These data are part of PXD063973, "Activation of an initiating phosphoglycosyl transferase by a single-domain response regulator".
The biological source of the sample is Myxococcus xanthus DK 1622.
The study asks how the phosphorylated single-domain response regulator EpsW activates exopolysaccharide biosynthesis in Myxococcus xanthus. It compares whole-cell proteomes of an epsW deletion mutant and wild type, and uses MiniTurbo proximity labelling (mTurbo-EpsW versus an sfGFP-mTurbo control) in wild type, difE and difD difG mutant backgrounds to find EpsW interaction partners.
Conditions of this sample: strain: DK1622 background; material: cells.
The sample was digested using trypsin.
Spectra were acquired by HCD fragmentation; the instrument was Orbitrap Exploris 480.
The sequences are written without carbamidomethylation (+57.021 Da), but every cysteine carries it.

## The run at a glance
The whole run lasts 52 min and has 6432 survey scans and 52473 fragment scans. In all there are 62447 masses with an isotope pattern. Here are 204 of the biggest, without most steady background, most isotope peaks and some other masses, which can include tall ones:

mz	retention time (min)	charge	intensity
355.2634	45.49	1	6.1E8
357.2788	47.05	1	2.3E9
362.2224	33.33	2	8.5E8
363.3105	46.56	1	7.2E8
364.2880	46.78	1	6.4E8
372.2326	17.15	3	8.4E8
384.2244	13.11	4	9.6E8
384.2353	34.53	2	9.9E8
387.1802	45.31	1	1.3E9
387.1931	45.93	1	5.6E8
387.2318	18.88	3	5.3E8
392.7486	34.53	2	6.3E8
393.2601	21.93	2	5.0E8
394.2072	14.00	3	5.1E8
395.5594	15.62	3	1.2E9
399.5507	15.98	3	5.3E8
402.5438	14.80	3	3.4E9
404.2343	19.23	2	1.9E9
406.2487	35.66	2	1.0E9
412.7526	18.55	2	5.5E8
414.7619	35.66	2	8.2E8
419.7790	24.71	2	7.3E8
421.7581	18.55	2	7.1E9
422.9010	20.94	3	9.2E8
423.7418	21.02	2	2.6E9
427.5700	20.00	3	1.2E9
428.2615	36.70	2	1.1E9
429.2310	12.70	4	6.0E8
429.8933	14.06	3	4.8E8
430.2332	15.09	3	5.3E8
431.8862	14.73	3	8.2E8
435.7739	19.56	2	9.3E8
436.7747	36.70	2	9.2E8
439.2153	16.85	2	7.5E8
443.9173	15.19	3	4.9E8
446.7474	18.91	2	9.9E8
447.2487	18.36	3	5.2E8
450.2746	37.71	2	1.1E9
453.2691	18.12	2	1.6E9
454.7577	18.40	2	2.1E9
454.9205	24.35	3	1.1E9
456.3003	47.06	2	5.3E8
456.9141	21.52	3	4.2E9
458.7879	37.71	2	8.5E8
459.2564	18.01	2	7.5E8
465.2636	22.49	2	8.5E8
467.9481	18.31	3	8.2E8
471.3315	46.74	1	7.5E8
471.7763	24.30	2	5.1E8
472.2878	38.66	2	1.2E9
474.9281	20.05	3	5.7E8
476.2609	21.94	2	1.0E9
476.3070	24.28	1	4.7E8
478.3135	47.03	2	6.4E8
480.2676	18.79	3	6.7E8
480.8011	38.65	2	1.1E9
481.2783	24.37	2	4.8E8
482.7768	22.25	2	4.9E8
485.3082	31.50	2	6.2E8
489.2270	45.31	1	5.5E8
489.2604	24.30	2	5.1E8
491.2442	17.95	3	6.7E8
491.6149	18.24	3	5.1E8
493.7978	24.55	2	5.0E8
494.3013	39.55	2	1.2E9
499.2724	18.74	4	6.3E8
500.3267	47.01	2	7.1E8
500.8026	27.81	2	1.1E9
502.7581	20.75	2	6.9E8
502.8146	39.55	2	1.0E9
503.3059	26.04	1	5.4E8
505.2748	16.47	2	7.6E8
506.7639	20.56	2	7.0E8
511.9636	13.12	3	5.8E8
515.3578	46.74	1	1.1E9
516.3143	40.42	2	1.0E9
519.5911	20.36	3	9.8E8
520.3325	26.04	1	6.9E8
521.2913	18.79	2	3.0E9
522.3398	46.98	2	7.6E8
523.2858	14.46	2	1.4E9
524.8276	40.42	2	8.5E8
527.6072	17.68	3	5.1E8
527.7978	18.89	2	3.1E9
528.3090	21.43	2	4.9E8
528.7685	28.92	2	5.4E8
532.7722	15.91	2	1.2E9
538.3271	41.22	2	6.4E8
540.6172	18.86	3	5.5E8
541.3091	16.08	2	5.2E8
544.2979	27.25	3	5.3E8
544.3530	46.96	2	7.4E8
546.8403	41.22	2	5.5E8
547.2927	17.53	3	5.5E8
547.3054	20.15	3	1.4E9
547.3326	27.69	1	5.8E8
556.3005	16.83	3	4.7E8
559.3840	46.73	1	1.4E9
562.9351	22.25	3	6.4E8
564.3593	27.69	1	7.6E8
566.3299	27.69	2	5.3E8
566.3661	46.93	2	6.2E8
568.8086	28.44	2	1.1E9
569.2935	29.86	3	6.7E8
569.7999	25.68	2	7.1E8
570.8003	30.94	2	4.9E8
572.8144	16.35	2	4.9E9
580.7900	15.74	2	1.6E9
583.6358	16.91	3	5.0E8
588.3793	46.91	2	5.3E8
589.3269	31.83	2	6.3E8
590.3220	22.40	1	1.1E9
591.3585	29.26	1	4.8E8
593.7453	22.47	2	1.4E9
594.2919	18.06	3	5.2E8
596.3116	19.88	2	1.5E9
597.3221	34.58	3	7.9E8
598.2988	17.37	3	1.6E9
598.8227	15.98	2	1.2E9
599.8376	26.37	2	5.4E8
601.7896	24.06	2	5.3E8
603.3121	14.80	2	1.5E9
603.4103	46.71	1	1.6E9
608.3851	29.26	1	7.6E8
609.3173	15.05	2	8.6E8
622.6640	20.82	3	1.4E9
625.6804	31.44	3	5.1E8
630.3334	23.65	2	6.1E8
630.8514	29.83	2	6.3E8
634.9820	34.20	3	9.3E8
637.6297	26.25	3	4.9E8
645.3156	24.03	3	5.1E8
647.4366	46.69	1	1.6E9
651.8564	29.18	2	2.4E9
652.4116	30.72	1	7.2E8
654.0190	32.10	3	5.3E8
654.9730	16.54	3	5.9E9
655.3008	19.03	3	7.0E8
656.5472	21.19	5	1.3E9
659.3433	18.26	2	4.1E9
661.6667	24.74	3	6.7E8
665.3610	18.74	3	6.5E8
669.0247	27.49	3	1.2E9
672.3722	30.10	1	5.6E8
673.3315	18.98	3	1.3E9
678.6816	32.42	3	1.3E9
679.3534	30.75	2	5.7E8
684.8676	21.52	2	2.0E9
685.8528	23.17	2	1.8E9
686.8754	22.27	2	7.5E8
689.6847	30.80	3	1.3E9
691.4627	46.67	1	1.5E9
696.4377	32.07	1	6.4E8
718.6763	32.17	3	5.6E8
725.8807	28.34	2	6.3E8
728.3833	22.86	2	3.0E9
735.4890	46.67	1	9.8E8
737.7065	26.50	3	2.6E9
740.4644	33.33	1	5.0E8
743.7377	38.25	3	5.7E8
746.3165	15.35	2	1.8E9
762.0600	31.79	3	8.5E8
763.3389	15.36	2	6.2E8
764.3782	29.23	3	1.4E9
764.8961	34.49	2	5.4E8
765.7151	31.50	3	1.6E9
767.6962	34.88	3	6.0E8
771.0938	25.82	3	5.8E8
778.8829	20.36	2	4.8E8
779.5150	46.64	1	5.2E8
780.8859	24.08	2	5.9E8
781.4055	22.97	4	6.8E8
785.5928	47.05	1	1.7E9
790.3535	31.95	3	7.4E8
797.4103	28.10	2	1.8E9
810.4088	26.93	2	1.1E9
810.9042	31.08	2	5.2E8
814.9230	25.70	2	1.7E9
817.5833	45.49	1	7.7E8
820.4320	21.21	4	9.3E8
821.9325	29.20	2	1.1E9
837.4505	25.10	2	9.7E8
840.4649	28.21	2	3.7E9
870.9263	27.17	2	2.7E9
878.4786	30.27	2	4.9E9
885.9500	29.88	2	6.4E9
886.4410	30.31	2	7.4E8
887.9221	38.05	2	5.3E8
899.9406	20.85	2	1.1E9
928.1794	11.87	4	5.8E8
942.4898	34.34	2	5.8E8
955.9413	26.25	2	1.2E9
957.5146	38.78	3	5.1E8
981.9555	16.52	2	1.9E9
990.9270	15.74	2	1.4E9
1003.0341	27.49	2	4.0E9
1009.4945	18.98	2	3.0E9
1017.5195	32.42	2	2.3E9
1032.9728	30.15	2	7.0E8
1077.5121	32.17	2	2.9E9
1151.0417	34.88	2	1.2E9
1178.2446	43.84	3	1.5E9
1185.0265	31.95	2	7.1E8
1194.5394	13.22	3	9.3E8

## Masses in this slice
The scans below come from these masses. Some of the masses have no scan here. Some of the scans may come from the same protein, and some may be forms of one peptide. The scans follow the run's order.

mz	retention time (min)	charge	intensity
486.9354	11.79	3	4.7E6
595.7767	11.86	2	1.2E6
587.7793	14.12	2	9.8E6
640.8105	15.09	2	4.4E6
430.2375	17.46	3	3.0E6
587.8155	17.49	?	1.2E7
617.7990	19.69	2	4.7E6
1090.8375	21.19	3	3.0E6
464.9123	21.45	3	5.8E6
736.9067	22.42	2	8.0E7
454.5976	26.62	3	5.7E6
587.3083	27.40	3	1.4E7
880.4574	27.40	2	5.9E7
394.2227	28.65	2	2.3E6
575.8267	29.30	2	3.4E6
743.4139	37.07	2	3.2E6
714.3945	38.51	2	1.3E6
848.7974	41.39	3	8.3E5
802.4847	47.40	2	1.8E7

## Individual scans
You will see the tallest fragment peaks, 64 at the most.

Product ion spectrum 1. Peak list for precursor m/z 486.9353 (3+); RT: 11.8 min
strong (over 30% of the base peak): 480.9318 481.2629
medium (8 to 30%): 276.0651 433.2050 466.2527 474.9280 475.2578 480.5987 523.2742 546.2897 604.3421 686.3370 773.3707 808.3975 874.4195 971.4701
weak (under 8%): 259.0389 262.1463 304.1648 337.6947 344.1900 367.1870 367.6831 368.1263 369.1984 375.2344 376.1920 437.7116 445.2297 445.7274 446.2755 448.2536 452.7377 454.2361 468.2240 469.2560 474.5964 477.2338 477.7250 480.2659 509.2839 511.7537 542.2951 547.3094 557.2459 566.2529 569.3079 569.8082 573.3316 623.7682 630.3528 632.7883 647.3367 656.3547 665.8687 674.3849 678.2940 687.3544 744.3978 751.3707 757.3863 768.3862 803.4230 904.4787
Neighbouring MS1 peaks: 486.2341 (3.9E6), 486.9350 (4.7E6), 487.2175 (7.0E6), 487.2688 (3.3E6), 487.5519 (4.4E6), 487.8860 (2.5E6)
Possible sequences:
* QANKLTEKIEER (firm)
From: Nucleoid-associated protein MXAN_1931 (MXAN_1931, Q1DAZ8)
Fragment annotation:
| m/z | ion |
|---|---|
| 304.1648 | y2 +ER |
| 433.2050 | y3 +E |
| 546.2897 | y4 +I |
| 674.3849 | y5 +K |
| 337.6947 | y5^2 |
| 803.4230 | y6 +E |
| 904.4787 | y7 +T |
| 452.7377 | y7^2 |
| 509.2839 | y8^2 +L |
| 573.3316 | y9^2 +K |
| 630.3528 | y10^2 +N |
| 665.8687 | y11^2 +A |
| 768.3862 | b7-NH3 |
| 448.2536 | b8-H2O^2 |
| 569.8082 | b10-NH3^2 |
| 480.9318 | p-H2O^3 |
| 481.2629 | p-NH3^3 |
Probably co-isolated: NVDCPTSYGPGHR (3+, m/z 487.22): y3 369.1984, y4 466.2527, y5 523.2742, y6 686.3370, y7 773.3707, y8 874.4195, y9 971.4701

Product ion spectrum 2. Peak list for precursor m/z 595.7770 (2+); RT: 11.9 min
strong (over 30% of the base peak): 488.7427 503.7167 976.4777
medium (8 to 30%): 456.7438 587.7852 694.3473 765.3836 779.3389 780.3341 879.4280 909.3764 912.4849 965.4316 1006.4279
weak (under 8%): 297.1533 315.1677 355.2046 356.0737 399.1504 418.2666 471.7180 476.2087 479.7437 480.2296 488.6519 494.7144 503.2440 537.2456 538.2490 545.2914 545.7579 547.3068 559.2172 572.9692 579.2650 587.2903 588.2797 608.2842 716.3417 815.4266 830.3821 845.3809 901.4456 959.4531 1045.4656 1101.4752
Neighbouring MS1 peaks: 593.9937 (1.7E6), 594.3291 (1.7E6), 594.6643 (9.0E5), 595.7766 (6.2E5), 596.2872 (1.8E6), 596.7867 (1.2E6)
Possible sequences:
* ALPEGDATM(ox)NR (firm)
From: Putative K(+)-stimulated pyrophosphate-energized sodium pump (hppA, Q1DBQ0)
Fragment annotation:
| m/z | ion |
|---|---|
| 537.2456 | y4 |
| 608.2842 | y5 +A |
| 780.3341 | y7 +GD |
| 909.3764 | y8 +E |
| 1006.4279 | y9 +P |
| 503.7167 | y9^2 |
| 845.3809 | y8-CH4SO |
| 471.7180 | y9-CH4SO^2 |
| 494.7144 | y9-H2O^2 |

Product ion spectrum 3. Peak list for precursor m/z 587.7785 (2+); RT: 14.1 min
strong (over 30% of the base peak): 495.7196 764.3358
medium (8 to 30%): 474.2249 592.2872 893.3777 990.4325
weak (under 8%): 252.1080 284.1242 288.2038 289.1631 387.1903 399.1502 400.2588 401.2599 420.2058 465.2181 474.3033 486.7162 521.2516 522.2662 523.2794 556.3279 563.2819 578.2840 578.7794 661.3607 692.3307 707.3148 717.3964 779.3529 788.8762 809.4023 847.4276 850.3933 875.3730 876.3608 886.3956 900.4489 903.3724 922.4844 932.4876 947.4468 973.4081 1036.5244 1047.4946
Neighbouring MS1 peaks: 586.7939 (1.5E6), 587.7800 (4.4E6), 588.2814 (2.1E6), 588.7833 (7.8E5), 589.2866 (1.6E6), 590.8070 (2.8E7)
Relative to scan 2, the neutral mass is about 16.00 Da lighter. Shifted by that mass: that scan's y4 to 521.2516, y5 to 592.2872, y7 to 764.3358, y8 to 893.3777, y9 to 990.4325.
Possible sequences:
* ALPEGDATMNR (firm)
From: Putative K(+)-stimulated pyrophosphate-energized sodium pump (hppA, Q1DBQ0)
Fragment annotation:
| m/z | ion |
|---|---|
| 289.1631 | y2 +NR |
| 420.2058 | y3 +M |
| 521.2516 | y4 +T |
| 592.2872 | y5 +A |
| 707.3148 | y6 +D |
| 764.3358 | y7 +G |
| 893.3777 | y8 +E |
| 990.4325 | y9 +P |
| 495.7196 | y9^2 |
| 886.3956 | b9 |
| 875.3730 | y8-H2O |
| 876.3608 | y8-NH3 |
| 973.4081 | y9-NH3 |
| 486.7162 | y9-H2O^2 |
| 578.7794 | p-H2O^2 |
| 284.1242 | internal PEG |
| 399.1502 | internal PEGD |

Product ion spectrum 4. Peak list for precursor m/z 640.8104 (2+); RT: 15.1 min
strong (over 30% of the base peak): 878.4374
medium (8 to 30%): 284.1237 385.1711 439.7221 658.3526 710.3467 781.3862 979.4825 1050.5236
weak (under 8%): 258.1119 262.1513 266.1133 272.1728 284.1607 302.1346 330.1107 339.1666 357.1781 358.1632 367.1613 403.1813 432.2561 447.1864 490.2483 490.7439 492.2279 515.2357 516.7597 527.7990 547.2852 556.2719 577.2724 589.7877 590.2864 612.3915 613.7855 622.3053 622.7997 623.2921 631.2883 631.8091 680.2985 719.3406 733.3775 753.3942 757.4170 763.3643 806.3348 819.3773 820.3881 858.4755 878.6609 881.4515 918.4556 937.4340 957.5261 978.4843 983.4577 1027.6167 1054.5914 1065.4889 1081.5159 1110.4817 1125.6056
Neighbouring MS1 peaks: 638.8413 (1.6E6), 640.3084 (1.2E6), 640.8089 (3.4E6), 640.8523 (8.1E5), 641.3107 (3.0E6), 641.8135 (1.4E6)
Possible sequences:
* ETATPAYDAVSR (firm)
From: PQQ enzyme repeat domain protein (MXAN_3768, Q1D5X3)
Fragment annotation:
| m/z | ion |
|---|---|
| 262.1513 | y2 +SR |
| 432.2561 | y4 +AV |
| 547.2852 | y5 +D |
| 710.3467 | y6 +Y |
| 781.3862 | y7 +A |
| 878.4374 | y8 +P |
| 439.7221 | y8^2 |
| 979.4825 | y9 +T |
| 490.2483 | y9^2 |
| 1050.5236 | y10 +A |
| 302.1346 | b3 +ETA |
| 403.1813 | b4 +T |
| 516.7597 | y10-H2O^2 |
| 284.1237 | b3-H2O |
| 385.1711 | b4-H2O |
| 631.8091 | p-H2O^2 |
| 447.1864 | internal PAYD |

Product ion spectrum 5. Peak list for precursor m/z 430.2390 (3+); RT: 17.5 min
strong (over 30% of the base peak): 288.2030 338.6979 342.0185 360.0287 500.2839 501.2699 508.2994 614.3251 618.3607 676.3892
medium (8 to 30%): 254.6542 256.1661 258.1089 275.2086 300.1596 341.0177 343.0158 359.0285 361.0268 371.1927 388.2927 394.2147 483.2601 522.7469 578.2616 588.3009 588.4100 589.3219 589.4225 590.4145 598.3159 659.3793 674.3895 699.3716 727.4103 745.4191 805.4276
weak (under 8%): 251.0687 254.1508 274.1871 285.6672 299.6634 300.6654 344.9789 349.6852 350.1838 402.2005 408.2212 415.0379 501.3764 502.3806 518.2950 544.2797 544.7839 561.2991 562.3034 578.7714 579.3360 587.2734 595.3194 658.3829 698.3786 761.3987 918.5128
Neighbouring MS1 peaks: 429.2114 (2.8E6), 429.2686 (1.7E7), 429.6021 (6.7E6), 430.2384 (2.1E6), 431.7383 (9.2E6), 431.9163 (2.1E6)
Possible sequences:
* LDAALEPAPHVR (firm)
From: Enoyl-CoA hydratase/isomerase family protein (MXAN_5593, Q1D0U1)
Fragment annotation:
| m/z | ion |
|---|---|
| 274.1871 | y2 +VR |
| 508.2994 | y4 +PH |
| 254.6542 | y4^2 |
| 579.3360 | y5 +A |
| 676.3892 | y6 +P |
| 338.6979 | y6^2 |
| 805.4276 | y7 +E |
| 918.5128 | y8 +L |
| 371.1927 | b4 |
| 256.1661 | internal AAL |
| 258.1089 | internal DAA |
Probably co-isolated: DGTKVPVSILKK (3+, m/z 428.93): y2 275.2086, y3 388.2927, b4 402.2005, b5 501.2699, y4 501.3764, y5 588.4100, b6 598.3159

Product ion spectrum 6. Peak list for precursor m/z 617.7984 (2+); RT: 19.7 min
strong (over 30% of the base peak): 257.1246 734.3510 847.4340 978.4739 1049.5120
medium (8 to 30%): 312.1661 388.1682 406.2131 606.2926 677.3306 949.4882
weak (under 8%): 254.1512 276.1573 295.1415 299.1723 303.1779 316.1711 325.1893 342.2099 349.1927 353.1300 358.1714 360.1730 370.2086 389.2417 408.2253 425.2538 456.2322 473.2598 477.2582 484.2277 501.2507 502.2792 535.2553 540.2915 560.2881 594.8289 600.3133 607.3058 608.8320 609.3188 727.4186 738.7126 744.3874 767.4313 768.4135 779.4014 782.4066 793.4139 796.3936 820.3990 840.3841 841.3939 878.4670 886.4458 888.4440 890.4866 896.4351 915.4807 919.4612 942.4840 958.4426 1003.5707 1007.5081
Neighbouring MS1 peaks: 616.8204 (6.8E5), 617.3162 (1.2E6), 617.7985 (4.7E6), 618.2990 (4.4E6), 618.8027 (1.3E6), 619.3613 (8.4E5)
Possible sequences: no peptide assigned

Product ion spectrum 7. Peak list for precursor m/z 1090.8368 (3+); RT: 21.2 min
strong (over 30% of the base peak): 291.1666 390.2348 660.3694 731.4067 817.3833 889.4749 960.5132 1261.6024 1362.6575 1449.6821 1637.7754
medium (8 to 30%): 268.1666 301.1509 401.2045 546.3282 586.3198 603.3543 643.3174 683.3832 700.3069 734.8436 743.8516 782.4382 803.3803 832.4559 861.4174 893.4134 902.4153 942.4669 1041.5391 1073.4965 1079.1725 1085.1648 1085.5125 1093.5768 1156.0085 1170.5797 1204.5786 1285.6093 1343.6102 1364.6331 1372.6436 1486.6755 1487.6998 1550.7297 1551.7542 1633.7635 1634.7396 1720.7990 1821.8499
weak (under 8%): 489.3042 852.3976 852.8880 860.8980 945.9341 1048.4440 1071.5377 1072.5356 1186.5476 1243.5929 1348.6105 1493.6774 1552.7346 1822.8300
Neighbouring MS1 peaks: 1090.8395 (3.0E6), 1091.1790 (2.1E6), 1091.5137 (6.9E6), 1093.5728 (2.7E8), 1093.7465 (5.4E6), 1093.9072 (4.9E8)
Possible sequences:
* VSVDGKPVCVEDSNFSTSTGDEAGTAGGGVVSGK (firm)
From: Uncharacterized protein (MXAN_0044, Q1DG96)
Fragment annotation:
| m/z | ion |
|---|---|
| 291.1666 | y3 +SGK |
| 390.2348 | y4 +V |
| 489.3042 | y5 +V |
| 546.3282 | y6 +G |
| 603.3543 | y7 +G |
| 660.3694 | y8 +G |
| 731.4067 | y9 +A |
| 832.4559 | y10 +T |
| 889.4749 | y11 +G |
| 960.5132 | y12 +A |
| 1204.5786 | y14 +DE |
| 1261.6024 | y15 +G |
| 1362.6575 | y16 +T |
| 1449.6821 | y17 +S |
| 1550.7297 | y18 +T |
| 1637.7754 | y19 +S |
| 401.2045 | b4 |
| 586.3198 | b6 +GK |
| 683.3832 | b7 +P |
| 782.4382 | b8 +V |
| 942.4669 | b9 +C |
| 1041.5391 | b10 +V |
| 1170.5797 | b11 +E |
| 1285.6093 | b12 +D |
| 643.3174 | b12^2 |
| 1372.6436 | b13 +S |
| 1486.6755 | b14 +N |
| 743.8516 | b14^2 |
| 1633.7635 | b15 +F |
| 817.3833 | b15^2 |
| 1720.7990 | b16 +S |
| 860.8980 | b16^2 |
| 1821.8499 | b17 +T |
| 1156.0085 | b22^2 |
| 1071.5377 | y13-H2O |
| 1072.5356 | y13-NH3 |
| 1243.5929 | y15-H2O |
| 268.1666 | b3-H2O |
| 734.8436 | b14-H2O^2 |
| 852.3976 | b16-NH3^2 |
| 902.4153 | b17-H2O^2 |
| 945.9341 | b18-H2O^2 |
| 1085.1648 | p-NH3^3 |
| 301.1509 | internal DGK |

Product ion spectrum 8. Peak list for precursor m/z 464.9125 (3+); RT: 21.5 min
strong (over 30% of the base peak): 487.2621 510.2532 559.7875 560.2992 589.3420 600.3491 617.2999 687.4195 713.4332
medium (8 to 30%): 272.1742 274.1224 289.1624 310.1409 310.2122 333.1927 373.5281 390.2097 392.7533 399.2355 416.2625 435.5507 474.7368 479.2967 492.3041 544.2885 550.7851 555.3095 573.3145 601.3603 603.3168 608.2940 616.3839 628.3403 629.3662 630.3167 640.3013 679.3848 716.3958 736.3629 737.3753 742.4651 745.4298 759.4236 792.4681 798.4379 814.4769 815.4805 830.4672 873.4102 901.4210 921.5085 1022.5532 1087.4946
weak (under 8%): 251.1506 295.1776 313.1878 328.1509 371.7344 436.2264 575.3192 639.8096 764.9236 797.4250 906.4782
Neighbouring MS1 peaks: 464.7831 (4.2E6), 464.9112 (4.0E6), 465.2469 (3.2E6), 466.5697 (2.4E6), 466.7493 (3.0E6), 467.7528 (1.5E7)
Possible sequences:
* AADHLLDLGPTGGR (good)
From: UvrABC system protein A (uvrA, Q1D9R5)
Fragment annotation:
| m/z | ion |
|---|---|
| 289.1624 | y3 +GGR |
| 390.2097 | y4 +T |
| 487.2621 | y5 +P |
| 544.2885 | y6 +G |
| 736.3629 | b7 |

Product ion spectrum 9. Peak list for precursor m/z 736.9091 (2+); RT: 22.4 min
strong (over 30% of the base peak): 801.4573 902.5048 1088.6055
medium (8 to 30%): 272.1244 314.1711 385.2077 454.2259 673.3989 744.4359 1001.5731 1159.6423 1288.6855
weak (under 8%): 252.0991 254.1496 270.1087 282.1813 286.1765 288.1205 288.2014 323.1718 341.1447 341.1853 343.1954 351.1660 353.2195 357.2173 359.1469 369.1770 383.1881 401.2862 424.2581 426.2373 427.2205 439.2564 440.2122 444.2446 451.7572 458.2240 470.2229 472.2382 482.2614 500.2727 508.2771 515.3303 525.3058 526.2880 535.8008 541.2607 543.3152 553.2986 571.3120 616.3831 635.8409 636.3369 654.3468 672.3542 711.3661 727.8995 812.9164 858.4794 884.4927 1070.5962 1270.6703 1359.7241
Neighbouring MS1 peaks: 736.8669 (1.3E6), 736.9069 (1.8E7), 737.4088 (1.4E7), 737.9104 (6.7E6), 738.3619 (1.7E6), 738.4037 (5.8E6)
Possible sequences:
* IAEASVTGAGTNLIR (firm)
From: Putative K(+)-stimulated pyrophosphate-energized sodium pump (hppA, Q1DBQ0)
Fragment annotation:
| m/z | ion |
|---|---|
| 288.2014 | y2 +IR |
| 401.2862 | y3 +L |
| 515.3303 | y4 +N |
| 616.3831 | y5 +T |
| 673.3989 | y6 +G |
| 744.4359 | y7 +A |
| 801.4573 | y8 +G |
| 902.5048 | y9 +T |
| 451.7572 | y9^2 |
| 1001.5731 | y10 +V |
| 1088.6055 | y11 +S |
| 1159.6423 | y12 +A |
| 1288.6855 | y13 +E |
| 1359.7241 | y14 +A |
| 314.1711 | b3 +IAE |
| 385.2077 | b4 +A |
| 472.2382 | b5 +S |
| 571.3120 | b6 +V |
| 672.3542 | b7 +T |
| 884.4927 | y9-H2O |
| 1070.5962 | y11-H2O |
| 535.8008 | y11-H2O^2 |
| 1270.6703 | y13-H2O |
| 635.8409 | y13-H2O^2 |
| 636.3369 | y13-NH3^2 |
| 454.2259 | b5-H2O |
| 553.2986 | b6-H2O |
| 654.3468 | b7-H2O |
| 711.3661 | b8-H2O |
| 286.1765 | a3 |
| 444.2446 | a5 |
| 543.3152 | a6 |
| 727.8995 | p-H2O^2 |
| 270.1087 | internal EAS-H2O |
| 272.1244 | internal AEA |
| 288.1205 | internal EAS |

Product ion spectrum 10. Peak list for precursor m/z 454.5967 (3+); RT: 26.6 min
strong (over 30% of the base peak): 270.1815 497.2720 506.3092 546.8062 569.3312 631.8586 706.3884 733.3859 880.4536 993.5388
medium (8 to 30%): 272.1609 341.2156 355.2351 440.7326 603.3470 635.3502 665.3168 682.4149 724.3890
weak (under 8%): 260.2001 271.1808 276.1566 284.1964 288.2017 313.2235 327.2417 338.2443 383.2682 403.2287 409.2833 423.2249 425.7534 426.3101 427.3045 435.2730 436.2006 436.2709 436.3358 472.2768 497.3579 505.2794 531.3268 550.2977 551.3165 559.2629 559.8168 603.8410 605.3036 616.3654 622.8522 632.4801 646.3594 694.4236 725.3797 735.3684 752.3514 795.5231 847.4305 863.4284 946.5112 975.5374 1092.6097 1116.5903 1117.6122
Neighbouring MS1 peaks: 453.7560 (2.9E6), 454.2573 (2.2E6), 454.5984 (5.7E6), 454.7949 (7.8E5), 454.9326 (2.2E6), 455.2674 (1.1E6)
Possible sequences:
* VGLVLFSDRVEK (firm)
From: VWFA domain-containing protein (MXAN_5665, Q1D0M0)
Fragment annotation:
| m/z | ion |
|---|---|
| 276.1566 | y2 +EK |
| 531.3268 | y4 +RV |
| 646.3594 | y5 +D |
| 733.3859 | y6 +S |
| 880.4536 | y7 +F |
| 440.7326 | y7^2 |
| 993.5388 | y8 +L |
| 497.2720 | y8^2 |
| 1092.6097 | y9 +V |
| 546.8062 | y9^2 |
| 603.3470 | y10^2 +L |
| 631.8586 | y11^2 +G |
| 270.1815 | b3 +VGL |
| 863.4284 | y7-NH3 |
| 975.5374 | y8-H2O |
| 622.8522 | y11-H2O^2 |
| 383.2682 | internal GLVL |
Probably co-isolated: SLAEAFLR (2+, m/z 453.76): b3 272.1609, y2 288.2017, y3 435.2730, y4 506.3092, y5 635.3502, y6 706.3884

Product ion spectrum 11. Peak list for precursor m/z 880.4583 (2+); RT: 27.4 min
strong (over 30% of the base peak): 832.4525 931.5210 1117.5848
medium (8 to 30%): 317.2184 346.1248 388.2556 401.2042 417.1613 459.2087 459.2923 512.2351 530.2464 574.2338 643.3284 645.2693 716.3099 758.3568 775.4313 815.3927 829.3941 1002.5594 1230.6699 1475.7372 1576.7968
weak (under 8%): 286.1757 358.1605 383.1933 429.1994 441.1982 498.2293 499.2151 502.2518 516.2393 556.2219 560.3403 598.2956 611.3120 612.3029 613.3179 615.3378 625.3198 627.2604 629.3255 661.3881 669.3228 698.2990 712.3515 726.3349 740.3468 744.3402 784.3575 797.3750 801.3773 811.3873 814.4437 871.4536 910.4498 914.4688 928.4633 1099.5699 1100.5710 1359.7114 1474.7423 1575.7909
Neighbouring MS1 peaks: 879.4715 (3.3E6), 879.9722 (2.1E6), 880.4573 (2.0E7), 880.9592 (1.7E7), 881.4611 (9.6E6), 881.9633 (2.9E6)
Possible sequences:
* AITDELDAVGNTTAAIGK (firm)
From: Putative K(+)-stimulated pyrophosphate-energized sodium pump (hppA, Q1DBQ0)
Fragment annotation:
| m/z | ion |
|---|---|
| 317.2184 | y3 +IGK |
| 388.2556 | y4 +A |
| 459.2923 | y5 +A |
| 560.3403 | y6 +T |
| 661.3881 | y7 +T |
| 775.4313 | y8 +N |
| 832.4525 | y9 +G |
| 931.5210 | y10 +V |
| 1002.5594 | y11 +A |
| 1117.5848 | y12 +D |
| 1230.6699 | y13 +L |
| 1359.7114 | y14 +E |
| 1474.7423 | y15 +D |
| 1575.7909 | y16 +T |
| 286.1757 | b3 +AIT |
| 401.2042 | b4 +D |
| 530.2464 | b5 +E |
| 643.3284 | b6 +L |
| 758.3568 | b7 +D |
| 829.3941 | b8 +A |
| 928.4633 | b9 +V |
| 814.4437 | y9-H2O |
| 1099.5699 | y12-H2O |
| 383.1933 | b4-H2O |
| 512.2351 | b5-H2O |
| 625.3198 | b6-H2O |
| 740.3468 | b7-H2O |
| 811.3873 | b8-H2O |
| 910.4498 | b9-H2O |
| 502.2518 | a5 |
| 615.3378 | a6 |
| 871.4536 | p-H2O^2 |
| 346.1248 | internal TDE |
| 358.1605 | internal DEL |
| 429.1994 | internal ELDA |
| 459.2087 | internal ITDE |
| 1100.5710 | y12-H2O isotope |
| 1475.7372 | y15 isotope |
| 1576.7968 | y16 isotope |

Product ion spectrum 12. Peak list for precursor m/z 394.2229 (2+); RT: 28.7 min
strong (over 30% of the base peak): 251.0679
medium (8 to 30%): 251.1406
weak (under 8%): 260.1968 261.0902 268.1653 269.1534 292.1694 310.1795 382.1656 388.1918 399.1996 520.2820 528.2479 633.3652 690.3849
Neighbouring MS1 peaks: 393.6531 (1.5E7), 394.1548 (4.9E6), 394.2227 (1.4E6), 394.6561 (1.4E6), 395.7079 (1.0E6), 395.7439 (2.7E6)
Possible sequences:
* PGLMELK (good)
From: Putative K(+)-stimulated pyrophosphate-energized sodium pump (hppA, Q1DBQ0)
Fragment annotation:
| m/z | ion |
|---|---|
| 260.1968 | y2 +LK |
| 520.2820 | y4 +ME |
| 633.3652 | y5 +L |
| 690.3849 | y6 +G |
| 268.1653 | b3 +PGL |
| 528.2479 | b5 +ME |

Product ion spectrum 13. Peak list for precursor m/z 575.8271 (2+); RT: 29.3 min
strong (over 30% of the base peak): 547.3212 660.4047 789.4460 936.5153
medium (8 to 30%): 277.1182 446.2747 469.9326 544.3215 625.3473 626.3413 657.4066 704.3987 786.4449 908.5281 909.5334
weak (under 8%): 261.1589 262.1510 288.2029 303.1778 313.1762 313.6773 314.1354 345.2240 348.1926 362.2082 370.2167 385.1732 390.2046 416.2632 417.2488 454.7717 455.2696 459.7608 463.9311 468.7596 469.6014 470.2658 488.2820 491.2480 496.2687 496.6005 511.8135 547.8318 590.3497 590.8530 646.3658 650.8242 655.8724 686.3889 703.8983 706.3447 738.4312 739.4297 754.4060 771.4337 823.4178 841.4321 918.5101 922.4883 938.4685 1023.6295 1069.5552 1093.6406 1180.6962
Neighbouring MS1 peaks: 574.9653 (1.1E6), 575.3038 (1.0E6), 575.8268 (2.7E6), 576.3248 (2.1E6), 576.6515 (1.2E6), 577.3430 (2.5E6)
Possible sequences:
* TLFELTTVAR (firm)
From: Non-ribosomal peptide synthase (MXAN_4595, Q1D3L0)
Fragment annotation:
| m/z | ion |
|---|---|
| 345.2240 | y3 +VAR |
| 446.2747 | y4 +T |
| 547.3212 | y5 +T |
| 660.4047 | y6 +L |
| 789.4460 | y7 +E |
| 936.5153 | y8 +F |
| 468.7596 | y8^2 |
| 362.2082 | b3 +TLF |
| 491.2480 | b4 +E |
| 771.4337 | y7-H2O |
| 918.5101 | y8-H2O |
| 459.7608 | y8-H2O^2 |
| 261.1589 | internal LF |
| 277.1182 | internal FE |
| 390.2046 | internal LFE |
Probably co-isolated: SDNPESAIGLLHAELR (3+, m/z 574.63): y2 288.2029, y3 417.2488, y4 488.2820, y6 738.4312, y8 908.5281

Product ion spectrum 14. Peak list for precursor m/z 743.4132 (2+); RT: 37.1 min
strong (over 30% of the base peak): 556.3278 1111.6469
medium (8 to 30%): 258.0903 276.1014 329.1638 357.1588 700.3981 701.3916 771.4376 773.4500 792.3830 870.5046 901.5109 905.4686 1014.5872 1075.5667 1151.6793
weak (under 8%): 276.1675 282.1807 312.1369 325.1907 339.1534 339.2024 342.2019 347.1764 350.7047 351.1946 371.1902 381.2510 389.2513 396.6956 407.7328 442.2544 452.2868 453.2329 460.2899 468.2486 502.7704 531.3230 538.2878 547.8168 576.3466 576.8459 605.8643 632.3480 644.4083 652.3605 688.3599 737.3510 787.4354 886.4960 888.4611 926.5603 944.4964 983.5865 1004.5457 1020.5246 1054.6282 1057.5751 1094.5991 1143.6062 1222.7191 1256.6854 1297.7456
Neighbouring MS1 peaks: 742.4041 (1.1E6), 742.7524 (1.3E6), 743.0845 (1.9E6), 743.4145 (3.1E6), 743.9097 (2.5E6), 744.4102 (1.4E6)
Possible sequences:
* GMSVPLQELAALTR (good)
From: TerB family tellurite resistance protein (HNV28_13960, A0A7Y4IIF9)
Fragment annotation:
| m/z | ion |
|---|---|
| 276.1675 | y2 +TR |
| 389.2513 | y3 +L |
| 460.2899 | y4 +A |
| 531.3230 | y5 +A |
| 644.4083 | y6 +L |
| 773.4500 | y7 +E |
| 901.5109 | y8 +Q |
| 1014.5872 | y9 +L |
| 1111.6469 | y10 +P |
| 556.3278 | y10^2 |
| 605.8643 | y11^2 +V |
| 1297.7456 | y12 +S |
| 276.1014 | b3 +GMS |
| 442.2544 | y8-H2O^2 |
| 547.8168 | y10-NH3^2 |
| 258.0903 | b3-H2O |
| 357.1588 | b4-H2O |
| 339.2024 | internal PLQ |
| 371.1902 | internal LQE |
| 468.2486 | internal PLQE |
Probably co-isolated: HPAVGGLCLVAPALVAPEVLSR (3+, m/z 742.75): b7 632.3480, y6 700.3981, y7 771.4376, b8 792.3830, y8 870.5046, b9 905.4686, y9 983.5865, y10 1054.6282, b11 1075.5667, y11 1151.6793, y12 1222.7191

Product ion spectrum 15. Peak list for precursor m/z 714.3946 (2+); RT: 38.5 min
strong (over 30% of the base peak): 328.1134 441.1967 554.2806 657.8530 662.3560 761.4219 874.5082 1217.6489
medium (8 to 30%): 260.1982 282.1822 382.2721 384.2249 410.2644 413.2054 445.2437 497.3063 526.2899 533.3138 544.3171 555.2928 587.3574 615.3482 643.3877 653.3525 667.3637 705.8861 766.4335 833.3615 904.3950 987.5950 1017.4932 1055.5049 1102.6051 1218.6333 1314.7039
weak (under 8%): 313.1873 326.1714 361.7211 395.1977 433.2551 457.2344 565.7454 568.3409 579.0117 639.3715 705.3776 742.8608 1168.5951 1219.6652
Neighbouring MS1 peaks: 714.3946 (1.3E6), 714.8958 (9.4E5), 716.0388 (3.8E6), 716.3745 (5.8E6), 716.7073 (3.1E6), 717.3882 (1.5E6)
Possible sequences:
* LPDDLLVECLLK (firm)
From: Enoyl-CoA hydratase/isomerase family protein (MXAN_5593, Q1D0U1)
Fragment annotation:
| m/z | ion |
|---|---|
| 260.1982 | y2 +LK |
| 533.3138 | y4 +CL |
| 662.3560 | y5 +E |
| 761.4219 | y6 +V |
| 874.5082 | y7 +L |
| 987.5950 | y8 +L |
| 1102.6051 | y9 +D |
| 1217.6489 | y10 +D |
| 1314.7039 | y11 +P |
| 657.8530 | y11^2 |
| 326.1714 | b3 +LPD |
| 441.1967 | b4 +D |
| 554.2806 | b5 +L |
| 667.3637 | b6 +L |
| 766.4335 | b7 +V |
| 1055.5049 | b9 +EC |
| 1168.5951 | b10 +L |
| 413.2054 | a4 |
| 526.2899 | a5 |
| 639.3715 | a6 |
| 705.3776 | p-H2O^2 |
| 705.8861 | p-NH3^2 |
| 328.1134 | internal PDD |
| 653.3525 | internal PDDLLV |

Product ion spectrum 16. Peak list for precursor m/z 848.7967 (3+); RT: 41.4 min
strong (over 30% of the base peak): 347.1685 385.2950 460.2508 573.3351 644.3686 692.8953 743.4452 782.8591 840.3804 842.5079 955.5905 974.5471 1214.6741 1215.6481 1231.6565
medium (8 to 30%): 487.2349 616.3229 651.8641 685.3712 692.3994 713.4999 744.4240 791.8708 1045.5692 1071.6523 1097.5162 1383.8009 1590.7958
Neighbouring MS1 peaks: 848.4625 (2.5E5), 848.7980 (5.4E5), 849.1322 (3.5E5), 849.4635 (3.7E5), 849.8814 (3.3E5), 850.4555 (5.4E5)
Possible sequences:
* SNQLAHPLIAEGVGSDIVVALLGDR (good)
From: Non-ribosomal peptide synthase (MXAN_4595, Q1D3L0)
Fragment annotation:
| m/z | ion |
|---|---|
| 347.1685 | y3 +GDR |
| 460.2508 | y4 +L |
| 573.3351 | y5 +L |
| 644.3686 | y6 +A |
| 743.4452 | y7 +V |
| 842.5079 | y8 +V |
| 955.5905 | y9 +I |
| 1214.6741 | y12 +GSD |
| 974.5471 | b9 |
| 1045.5692 | b10 +A |
| 1231.6565 | b12 +EG |
| 616.3229 | b12^2 |
| 685.3712 | b14-H2O^2 |

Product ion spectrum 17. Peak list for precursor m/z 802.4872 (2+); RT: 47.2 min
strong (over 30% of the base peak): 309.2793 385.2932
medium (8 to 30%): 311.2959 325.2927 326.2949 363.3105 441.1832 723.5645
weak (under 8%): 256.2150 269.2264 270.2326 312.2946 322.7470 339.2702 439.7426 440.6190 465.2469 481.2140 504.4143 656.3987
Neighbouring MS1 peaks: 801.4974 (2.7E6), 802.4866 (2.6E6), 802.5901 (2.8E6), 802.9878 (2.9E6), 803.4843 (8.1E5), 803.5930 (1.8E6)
Possible sequences: no reliable match

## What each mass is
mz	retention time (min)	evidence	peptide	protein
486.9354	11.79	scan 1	QANKLTEKIEER	MXAN_1931
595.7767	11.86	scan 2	ALPEGDATM(ox)NR	hppA
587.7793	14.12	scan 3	ALPEGDATMNR	hppA
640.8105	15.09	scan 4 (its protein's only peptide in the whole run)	ETATPAYDAVSR	PQQ enzyme repeat domain protein (Q1D5X3) (rests on one peptide)
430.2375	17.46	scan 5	LDAALEPAPHVR	Enoyl-CoA hydratase/isomerase family protein (Q1D0U1)
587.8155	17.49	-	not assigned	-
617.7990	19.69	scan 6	not assigned	-
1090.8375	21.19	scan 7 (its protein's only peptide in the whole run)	VSVDGKPVCVEDSNFSTSTGDEAGTAGGGVVSGK	Uncharacterized protein (Q1DG96) (rests on one peptide)
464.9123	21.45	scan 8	AADHLLDLGPTGGR	uvrA
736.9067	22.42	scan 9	IAEASVTGAGTNLIR	hppA
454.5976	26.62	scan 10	VGLVLFSDRVEK	VWFA domain-containing protein (Q1D0M0)
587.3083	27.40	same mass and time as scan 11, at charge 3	AITDELDAVGNTTAAIGK	hppA
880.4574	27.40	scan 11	AITDELDAVGNTTAAIGK	hppA
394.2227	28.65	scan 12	PGLMELK	hppA
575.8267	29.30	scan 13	TLFELTTVAR	Non-ribosomal peptide synthase (Q1D3L0)
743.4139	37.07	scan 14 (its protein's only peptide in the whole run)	GMSVPLQELAALTR	TerB family tellurite resistance protein (A0A7Y4IIF9) (rests on one peptide)
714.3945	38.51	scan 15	LPDDLLVECLLK	Enoyl-CoA hydratase/isomerase family protein (Q1D0U1)
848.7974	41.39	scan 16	SNQLAHPLIAEGVGSDIVVALLGDR	Non-ribosomal peptide synthase (Q1D3L0)
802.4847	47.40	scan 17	not assigned	-

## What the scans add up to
- Scans 2, 3, 9, 11 and 12: 4 peptides of Putative K(+)-stimulated pyrophosphate-energized sodium pump (hppA, Q1DBQ0). These scans cover residues 35-45, 365-379, 453-470 and 554-560 of its 692 residues.
- Scans 5 and 15: 2 peptides of Enoyl-CoA hydratase/isomerase family protein (MXAN_5593, Q1D0U1). These scans cover residues 42-53 and 82-93 of its 260 residues.
- Scans 13 and 16: 2 peptides of Non-ribosomal peptide synthase (MXAN_4595, Q1D3L0). These scans cover residues 498-522 and 1056-1065 of its 1095 residues.